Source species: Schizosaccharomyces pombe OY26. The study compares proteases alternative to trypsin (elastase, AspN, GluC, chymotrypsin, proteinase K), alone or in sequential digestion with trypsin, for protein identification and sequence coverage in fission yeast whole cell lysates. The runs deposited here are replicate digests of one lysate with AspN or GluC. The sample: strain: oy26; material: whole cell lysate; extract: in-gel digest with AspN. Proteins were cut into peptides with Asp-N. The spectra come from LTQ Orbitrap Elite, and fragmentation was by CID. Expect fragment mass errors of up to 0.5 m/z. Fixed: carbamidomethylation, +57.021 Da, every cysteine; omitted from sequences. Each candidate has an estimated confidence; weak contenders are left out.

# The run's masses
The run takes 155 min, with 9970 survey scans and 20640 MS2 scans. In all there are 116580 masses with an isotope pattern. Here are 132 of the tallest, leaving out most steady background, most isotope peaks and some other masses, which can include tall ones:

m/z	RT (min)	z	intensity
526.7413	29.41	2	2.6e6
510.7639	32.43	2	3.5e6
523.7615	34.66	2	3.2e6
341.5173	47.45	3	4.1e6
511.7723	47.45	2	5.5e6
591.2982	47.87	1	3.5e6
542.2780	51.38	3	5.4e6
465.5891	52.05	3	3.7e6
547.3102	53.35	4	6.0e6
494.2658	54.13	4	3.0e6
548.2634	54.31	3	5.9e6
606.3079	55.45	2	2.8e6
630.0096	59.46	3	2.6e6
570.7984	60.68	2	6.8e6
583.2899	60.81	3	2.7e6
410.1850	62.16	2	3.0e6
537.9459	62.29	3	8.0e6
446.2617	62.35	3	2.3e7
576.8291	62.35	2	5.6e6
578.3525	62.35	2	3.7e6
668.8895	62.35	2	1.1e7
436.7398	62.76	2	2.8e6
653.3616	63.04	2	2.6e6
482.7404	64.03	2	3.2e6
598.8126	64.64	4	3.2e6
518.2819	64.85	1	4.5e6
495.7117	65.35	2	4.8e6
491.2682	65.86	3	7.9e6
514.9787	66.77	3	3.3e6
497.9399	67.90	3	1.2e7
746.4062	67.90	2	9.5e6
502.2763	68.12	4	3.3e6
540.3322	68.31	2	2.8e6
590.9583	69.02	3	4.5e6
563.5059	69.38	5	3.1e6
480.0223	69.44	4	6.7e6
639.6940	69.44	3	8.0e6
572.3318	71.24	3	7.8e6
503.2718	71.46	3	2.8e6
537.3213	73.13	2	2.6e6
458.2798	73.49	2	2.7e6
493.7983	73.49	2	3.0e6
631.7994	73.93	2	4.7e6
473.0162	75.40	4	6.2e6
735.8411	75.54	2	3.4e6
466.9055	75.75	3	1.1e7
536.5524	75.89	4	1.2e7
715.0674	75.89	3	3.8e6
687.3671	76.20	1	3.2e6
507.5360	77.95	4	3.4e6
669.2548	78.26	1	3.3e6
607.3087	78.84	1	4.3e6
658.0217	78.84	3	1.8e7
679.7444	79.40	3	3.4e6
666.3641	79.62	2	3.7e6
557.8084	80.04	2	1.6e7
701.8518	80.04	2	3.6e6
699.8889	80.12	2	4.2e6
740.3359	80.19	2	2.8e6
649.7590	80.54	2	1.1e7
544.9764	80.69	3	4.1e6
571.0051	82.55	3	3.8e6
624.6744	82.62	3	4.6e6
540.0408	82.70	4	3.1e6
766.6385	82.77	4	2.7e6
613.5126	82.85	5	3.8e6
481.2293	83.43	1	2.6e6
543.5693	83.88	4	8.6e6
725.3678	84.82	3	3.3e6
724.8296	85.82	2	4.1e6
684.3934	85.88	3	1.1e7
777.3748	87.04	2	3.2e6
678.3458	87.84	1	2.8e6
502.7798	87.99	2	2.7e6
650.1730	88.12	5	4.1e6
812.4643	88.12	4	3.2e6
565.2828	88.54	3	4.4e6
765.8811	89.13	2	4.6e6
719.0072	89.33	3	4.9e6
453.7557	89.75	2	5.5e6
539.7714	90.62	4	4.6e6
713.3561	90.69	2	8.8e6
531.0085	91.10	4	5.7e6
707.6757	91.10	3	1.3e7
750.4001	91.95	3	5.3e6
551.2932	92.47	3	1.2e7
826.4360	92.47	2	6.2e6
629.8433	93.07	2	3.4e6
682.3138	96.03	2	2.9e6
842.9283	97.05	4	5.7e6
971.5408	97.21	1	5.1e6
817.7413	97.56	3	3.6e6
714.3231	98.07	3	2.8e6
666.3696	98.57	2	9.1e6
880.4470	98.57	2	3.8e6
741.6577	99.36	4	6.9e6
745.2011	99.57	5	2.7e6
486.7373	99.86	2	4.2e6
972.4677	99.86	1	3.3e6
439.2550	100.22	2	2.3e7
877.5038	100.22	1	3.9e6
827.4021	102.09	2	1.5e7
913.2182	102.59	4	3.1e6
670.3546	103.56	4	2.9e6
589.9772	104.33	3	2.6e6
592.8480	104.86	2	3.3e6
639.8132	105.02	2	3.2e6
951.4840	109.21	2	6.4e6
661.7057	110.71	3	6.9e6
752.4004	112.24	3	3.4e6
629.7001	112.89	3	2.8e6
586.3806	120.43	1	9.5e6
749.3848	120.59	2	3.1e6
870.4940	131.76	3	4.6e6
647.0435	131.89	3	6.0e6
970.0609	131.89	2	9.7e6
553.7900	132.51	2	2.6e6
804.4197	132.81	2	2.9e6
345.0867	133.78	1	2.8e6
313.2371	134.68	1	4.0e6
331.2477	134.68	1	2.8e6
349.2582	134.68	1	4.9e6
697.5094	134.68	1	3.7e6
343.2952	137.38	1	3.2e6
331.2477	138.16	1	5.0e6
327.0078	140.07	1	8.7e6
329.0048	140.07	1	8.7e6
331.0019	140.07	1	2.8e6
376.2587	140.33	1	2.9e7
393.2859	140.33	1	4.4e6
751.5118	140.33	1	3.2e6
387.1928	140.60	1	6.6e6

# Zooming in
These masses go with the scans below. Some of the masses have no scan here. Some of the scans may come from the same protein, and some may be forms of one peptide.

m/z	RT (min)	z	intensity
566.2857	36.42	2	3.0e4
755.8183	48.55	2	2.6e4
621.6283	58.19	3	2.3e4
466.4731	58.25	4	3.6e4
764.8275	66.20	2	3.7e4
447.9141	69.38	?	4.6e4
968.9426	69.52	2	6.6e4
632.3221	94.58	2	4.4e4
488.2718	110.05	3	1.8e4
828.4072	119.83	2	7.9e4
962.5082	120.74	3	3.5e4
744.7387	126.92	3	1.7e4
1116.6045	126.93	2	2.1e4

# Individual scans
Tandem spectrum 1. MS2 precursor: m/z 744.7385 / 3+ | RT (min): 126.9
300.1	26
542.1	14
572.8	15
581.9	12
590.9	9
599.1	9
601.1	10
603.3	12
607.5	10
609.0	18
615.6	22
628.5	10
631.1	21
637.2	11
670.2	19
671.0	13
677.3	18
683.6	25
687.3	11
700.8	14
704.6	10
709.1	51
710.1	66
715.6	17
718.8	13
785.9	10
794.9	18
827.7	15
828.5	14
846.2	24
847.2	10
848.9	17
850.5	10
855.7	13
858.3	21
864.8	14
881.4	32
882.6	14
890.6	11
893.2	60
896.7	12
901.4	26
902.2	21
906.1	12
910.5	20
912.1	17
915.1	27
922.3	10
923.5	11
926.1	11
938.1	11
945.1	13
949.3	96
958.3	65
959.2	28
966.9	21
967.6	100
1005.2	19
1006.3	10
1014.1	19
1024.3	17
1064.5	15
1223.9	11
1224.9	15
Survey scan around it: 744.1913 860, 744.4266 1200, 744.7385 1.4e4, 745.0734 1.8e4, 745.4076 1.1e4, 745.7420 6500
Fragment assignments: 300.1 b3, 542.1 b5, 846.2 y16++, 881.4 y8, 910.5 y17++, 958.3 y18-H2O++, 966.9 y18++, 1064.5 b20++, 1223.9 b12
Rank 1: DAILEDVALLGIKPDVVTYTS
ID confidence: 90%
From: Probable glutamate--tRNA ligase, cytoplasmic (gus1, O13775)

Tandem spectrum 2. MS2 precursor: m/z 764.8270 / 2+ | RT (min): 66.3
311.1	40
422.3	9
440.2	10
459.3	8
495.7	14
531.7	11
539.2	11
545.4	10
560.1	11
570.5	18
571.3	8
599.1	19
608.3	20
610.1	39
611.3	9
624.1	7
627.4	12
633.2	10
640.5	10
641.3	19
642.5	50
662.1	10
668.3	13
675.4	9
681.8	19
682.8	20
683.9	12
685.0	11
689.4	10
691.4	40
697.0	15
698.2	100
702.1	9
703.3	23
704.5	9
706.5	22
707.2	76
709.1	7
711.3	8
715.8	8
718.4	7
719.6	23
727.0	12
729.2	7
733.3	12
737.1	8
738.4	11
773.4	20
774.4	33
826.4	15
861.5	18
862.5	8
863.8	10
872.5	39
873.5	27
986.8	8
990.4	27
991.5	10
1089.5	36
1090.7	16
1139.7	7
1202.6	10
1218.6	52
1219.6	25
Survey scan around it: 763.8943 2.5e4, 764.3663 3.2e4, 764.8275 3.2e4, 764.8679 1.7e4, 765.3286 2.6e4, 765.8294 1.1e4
Fragment assignments: 311.1 y2, 440.2 y3, 539.2 y4, 545.4 b10++, 610.1 b11++, 668.3 y5, 675.4 a6, 691.4 b12++, 703.3 b6, 704.5 b6 iso1, 707.2 y12++, 774.4 b7, 826.4 y7, 861.5 b8, 862.5 b8 iso1, 990.4 b9, 991.5 b9 iso1, 1089.5 b10, 1218.6 b11, 1219.6 b11 iso1
Rank 1: DEAKQMASEVEYE
ID confidence: 99%
From: Cytochrome c1, heme protein, mitochondrial (cyt1, O59680)

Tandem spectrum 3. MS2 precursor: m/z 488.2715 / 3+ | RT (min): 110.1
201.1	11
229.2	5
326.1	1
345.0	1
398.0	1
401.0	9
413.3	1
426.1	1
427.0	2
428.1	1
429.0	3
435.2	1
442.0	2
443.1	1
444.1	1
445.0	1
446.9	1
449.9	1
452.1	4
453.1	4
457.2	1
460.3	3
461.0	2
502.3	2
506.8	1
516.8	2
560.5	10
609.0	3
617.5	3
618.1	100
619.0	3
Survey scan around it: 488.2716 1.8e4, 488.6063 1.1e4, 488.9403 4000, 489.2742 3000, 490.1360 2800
Fragment assignments: 201.1 a2, 229.2 b2, 460.3 y7++, 560.5 y9++, 609.0 y10-H2O++, 618.1 y10++
Rank 1: DIDSLIQRLRSF
ID confidence: 90%
From: Nucleoporin nup120 (nup120, O43044)

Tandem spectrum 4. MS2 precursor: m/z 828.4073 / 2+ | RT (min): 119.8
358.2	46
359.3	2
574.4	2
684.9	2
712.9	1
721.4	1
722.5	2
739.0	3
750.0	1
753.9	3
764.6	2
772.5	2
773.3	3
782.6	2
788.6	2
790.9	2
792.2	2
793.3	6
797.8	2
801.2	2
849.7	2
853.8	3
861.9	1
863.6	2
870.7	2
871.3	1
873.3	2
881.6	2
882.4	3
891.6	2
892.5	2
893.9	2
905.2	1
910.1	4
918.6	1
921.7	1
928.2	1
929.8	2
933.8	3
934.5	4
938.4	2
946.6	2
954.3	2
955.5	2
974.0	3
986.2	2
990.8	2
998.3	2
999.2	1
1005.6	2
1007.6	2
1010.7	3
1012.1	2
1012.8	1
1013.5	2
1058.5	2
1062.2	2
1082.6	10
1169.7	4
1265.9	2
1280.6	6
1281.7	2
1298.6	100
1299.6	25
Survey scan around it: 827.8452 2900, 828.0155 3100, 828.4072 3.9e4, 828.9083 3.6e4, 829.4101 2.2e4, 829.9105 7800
Fragment assignments: 358.2 y3, 359.3 y3 iso1, 574.4 y5, 1082.6 b9, 1169.7 b10, 1280.6 b11-H2O, 1281.7 b11-H2O iso1, 1298.6 b11, 1299.6 b11 iso1
Rank 1: DVVNFLHWASEPEL
ID confidence: 90%
From: Cytochrome c1, heme protein, mitochondrial (cyt1, O59680)

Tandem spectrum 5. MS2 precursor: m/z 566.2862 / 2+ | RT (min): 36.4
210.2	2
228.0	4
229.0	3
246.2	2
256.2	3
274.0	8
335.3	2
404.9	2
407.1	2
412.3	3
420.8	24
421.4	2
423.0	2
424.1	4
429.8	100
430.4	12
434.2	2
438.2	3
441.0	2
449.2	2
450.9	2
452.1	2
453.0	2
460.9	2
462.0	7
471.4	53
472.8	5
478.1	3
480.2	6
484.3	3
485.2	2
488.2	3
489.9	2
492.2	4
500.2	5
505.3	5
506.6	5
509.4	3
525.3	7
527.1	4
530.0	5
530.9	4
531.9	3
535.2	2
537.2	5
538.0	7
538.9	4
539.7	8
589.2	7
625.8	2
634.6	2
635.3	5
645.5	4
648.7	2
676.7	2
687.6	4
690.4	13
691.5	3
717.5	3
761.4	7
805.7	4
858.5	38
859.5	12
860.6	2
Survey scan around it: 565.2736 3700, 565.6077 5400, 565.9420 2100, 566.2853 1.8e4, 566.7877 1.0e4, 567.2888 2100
Fragment assignments: 256.2 b3-H2O, 274.0 b3, 420.8 y9-H2O++, 424.1 b5-H2O, 429.8 y9++, 471.4 y10-H2O++, 488.2 y5, 525.3 b6-H2O, 589.2 y6, 690.4 y7, 691.5 y7 iso1, 761.4 y8, 858.5 y9, 859.5 y9 iso1
Rank 1: DGTPATTAQAAK
ID confidence: 99%
From: Cytochrome c1, heme protein, mitochondrial (cyt1, O59680)

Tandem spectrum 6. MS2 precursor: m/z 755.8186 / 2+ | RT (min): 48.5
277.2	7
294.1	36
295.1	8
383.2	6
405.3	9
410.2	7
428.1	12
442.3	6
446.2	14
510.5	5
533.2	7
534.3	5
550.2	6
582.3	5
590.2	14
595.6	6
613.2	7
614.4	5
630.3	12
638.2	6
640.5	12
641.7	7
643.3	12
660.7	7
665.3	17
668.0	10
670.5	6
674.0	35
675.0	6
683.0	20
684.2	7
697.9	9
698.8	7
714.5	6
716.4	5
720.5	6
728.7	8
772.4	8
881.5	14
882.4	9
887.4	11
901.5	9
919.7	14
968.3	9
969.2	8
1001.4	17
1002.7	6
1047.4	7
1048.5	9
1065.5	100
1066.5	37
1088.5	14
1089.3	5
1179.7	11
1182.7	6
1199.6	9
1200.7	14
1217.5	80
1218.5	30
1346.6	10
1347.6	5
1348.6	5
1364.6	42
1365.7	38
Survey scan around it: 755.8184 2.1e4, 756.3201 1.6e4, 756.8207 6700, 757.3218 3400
Fragment assignments: 277.2 y2-NH3, 294.1 y2, 405.3 y3-H2O, 428.1 b4-H2O, 446.2 b4, 510.5 y4, 533.2 y9++, 590.2 y10++, 613.2 b6-NH3, 630.3 b6, 683.0 b12++, 881.5 y7, 882.4 y7 iso1, 887.4 b8, 968.3 y8, 1001.4 b9, 1047.4 y9-H2O, 1048.5 y9-NH3, 1065.5 y9, 1066.5 y9 iso1, 1088.5 b10, 1089.3 b10 iso1, 1179.7 y10, 1199.6 b11-H2O, 1217.5 b11, 1218.5 b11 iso1, 1346.6 b12-H2O, 1364.6 b12, 1365.7 b12 iso1
Rank 1: DDTNPSKENSEFQ
ID confidence: 99%
From: Probable glutamate--tRNA ligase, cytoplasmic (gus1, O13775)

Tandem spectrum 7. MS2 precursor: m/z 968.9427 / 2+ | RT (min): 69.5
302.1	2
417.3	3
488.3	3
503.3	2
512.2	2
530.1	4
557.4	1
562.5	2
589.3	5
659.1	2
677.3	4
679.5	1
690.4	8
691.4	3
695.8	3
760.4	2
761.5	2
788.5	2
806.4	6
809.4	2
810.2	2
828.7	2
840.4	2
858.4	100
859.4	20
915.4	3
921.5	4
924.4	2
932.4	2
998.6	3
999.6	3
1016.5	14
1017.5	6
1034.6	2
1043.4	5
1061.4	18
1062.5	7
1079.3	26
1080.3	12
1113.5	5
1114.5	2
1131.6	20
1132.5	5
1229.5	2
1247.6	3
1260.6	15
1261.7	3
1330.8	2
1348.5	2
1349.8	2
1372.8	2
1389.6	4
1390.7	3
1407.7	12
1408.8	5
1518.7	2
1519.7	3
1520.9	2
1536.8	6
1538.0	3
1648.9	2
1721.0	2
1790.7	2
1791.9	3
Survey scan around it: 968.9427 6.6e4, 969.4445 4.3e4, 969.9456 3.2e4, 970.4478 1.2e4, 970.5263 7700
Against scan 5, this peptide measures about 805.31 Da heavier. Shared peaks include scan 5's y5, y6, y7, y8 and y9. Shifted by that mass: scan 5's b3 to 1079.3 (b10 here).
Fragment assignments: 302.1 b3, 417.3 y4, 488.3 y5, 512.2 b5-H2O, 530.1 b5, 589.3 y6, 677.3 b6, 690.4 y7, 691.4 y7 iso1, 761.5 y8, 806.4 b7, 809.4 y16-H2O++, 840.4 y9-H2O, 858.4 y9, 859.4 y9 iso1, 921.5 b8, 998.6 y11-H2O, 1016.5 y11, 1017.5 y11 iso1, 1061.4 b10-H2O, 1062.5 b10-H2O iso1, 1079.3 b10, 1080.3 b10 iso1, 1113.5 y12-H2O, 1131.6 y12, 1132.5 y12 iso1, 1229.5 b12-H2O, 1247.6 b12, 1260.6 y13, 1261.7 y13 iso1, 1348.5 b13, 1389.6 y14-H2O, 1407.7 y14, 1408.8 y14 iso1, 1518.7 y15-H2O, 1519.7 y15-NH3, 1520.9 y15-NH3 iso1, 1536.8 y15, 1538.0 y15 iso1, 1790.7 b18, 1791.9 b18 iso1
Rank 1: DDAVEFEDGTPATTAQAAK
ID confidence: 99%
From: Cytochrome c1, heme protein, mitochondrial (cyt1, O59680)

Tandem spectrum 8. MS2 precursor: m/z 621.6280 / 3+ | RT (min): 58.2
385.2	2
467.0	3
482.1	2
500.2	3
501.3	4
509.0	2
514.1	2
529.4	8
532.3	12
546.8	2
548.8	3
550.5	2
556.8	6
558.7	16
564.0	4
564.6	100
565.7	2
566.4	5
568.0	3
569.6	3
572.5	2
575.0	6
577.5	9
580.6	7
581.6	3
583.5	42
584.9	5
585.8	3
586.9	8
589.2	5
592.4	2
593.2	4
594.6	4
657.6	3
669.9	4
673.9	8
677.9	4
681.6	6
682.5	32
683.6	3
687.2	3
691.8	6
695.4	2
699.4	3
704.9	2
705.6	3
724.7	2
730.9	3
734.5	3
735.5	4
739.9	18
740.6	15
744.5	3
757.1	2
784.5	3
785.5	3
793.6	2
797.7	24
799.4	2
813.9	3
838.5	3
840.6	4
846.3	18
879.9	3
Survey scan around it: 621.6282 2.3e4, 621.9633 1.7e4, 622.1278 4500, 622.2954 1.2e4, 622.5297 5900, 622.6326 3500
Fragment assignments: 385.2 b4, 500.2 b5, 501.3 y5, 532.3 y9++ or y14+++, 564.6 y15+++, 577.5 y16-H2O+++, 583.5 y16+++, 682.5 y12++, 739.9 y13++, 797.7 y14++, 846.3 y15++
Rank 1: DGPDDEGNMFKRPGKLS
ID confidence: 99%
From: Cytochrome c1, heme protein, mitochondrial (cyt1, O59680)

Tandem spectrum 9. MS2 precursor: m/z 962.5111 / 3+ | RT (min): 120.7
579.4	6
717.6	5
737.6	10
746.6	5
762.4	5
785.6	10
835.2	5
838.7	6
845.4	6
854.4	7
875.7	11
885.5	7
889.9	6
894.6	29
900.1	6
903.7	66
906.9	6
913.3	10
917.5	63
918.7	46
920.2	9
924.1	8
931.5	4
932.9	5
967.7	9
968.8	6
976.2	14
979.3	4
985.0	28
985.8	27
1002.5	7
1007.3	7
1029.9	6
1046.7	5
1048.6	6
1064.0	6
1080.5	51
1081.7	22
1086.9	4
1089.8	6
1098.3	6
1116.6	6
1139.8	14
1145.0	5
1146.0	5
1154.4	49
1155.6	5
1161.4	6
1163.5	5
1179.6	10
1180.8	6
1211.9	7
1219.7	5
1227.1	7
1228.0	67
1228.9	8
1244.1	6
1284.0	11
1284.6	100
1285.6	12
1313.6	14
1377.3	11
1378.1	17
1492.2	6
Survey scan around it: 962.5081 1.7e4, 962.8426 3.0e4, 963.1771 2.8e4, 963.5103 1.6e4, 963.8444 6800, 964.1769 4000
Fragment assignments: 579.4 y5, 737.6 b14-H2O++, 746.6 b14++, 875.7 b24+++, 894.6 b17-H2O++, 903.7 b17++, 917.5 y8, 918.7 y8 iso1, 931.5 b9, 976.2 b18-H2O++, 985.0 b18++, 1002.5 b10, 1080.5 y9, 1081.7 y9 iso1, 1154.4 b21++, 1179.6 y10, 1180.8 y10 iso1, 1228.0 b22++, 1244.1 y22++, 1284.6 b23++
Rank 1: DSPVFGSKLALQTFSQVYPKLFIGEN
ID confidence: 99%
From: Probable glutamate--tRNA ligase, cytoplasmic (gus1, O13775)

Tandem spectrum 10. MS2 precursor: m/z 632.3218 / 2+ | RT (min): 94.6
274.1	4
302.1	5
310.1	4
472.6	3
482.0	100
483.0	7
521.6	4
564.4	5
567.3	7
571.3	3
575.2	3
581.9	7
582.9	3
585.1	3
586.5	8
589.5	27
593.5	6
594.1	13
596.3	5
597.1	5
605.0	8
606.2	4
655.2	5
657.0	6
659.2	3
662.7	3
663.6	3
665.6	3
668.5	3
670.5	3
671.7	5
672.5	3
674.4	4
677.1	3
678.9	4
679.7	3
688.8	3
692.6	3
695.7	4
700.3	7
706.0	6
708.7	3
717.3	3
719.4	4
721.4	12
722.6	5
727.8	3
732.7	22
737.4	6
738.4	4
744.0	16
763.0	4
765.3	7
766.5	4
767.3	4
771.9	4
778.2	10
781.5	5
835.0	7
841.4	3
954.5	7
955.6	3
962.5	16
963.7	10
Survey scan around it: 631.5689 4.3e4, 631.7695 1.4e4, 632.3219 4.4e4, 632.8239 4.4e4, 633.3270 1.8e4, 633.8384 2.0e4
Fragment assignments: 274.1 a2, 302.1 b2, 310.1 y3, 482.0 y9++, 596.3 b5-H2O, 597.1 b5-NH3, 719.4 y7-H2O, 737.4 y7, 841.4 b7, 954.5 b8, 955.6 b8 iso1, 962.5 y9, 963.7 y9 iso1
Rank 1: DWPQSKVLSGF
ID confidence: 99%
From: Cytochrome c1, heme protein, mitochondrial (cyt1, O59680)

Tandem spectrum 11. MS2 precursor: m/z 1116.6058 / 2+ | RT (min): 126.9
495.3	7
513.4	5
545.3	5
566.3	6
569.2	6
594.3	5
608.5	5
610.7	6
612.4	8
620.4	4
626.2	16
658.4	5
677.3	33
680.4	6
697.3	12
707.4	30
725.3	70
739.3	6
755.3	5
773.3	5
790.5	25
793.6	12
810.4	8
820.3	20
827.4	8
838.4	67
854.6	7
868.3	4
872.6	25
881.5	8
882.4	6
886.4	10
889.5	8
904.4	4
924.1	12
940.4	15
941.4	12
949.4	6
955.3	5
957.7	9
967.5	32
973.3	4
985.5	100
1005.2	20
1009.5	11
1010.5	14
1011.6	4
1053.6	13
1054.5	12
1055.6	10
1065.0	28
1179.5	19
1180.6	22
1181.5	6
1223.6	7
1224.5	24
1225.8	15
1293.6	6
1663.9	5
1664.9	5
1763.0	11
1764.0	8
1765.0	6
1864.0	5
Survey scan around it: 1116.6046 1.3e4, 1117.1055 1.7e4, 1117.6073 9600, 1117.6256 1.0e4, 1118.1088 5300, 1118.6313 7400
Fragment assignments: 725.3 b14++, 827.4 b8, 881.5 y8, 940.4 b9, 967.5 y18++, 1009.5 y9, 1053.6 b10, 1179.5 y11, 1223.6 b12
Rank 1: DAILEDVALLGIKPDVVTYTS
ID confidence: 90%
From: Probable glutamate--tRNA ligase, cytoplasmic (gus1, O13775)

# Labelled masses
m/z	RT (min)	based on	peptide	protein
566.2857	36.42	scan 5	DGTPATTAQAAK	cyt1
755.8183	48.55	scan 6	DDTNPSKENSEFQ	gus1
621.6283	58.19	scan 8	DGPDDEGNMFKRPGKLS	cyt1
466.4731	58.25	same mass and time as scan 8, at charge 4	DGPDDEGNMFKRPGKLS	cyt1
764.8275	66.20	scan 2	DEAKQMASEVEYE	cyt1
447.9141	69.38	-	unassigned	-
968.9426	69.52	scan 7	DDAVEFEDGTPATTAQAAK	cyt1
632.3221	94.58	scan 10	DWPQSKVLSGF	cyt1
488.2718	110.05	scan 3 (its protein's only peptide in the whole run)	DIDSLIQRLRSF	nup120 (rests on one peptide)
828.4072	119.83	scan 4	DVVNFLHWASEPEL	cyt1
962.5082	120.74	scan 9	DSPVFGSKLALQTFSQVYPKLFIGEN	gus1
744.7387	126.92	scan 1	DAILEDVALLGIKPDVVTYTS	gus1
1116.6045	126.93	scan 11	DAILEDVALLGIKPDVVTYTS	gus1

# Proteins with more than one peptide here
- Scans 1, 6, 9 and 11: 3 peptides of Probable glutamate--tRNA ligase, cytoplasmic (gus1, O13775). These scans cover residues 58-83 and 246-279 of its 716 residues.
- Scans 2, 4, 5, 7, 8 and 10: 6 peptides of Cytochrome c1, heme protein, mitochondrial (cyt1, O59680). These scans cover residues 76-86, 124-153 and 231-263 of its 307 residues.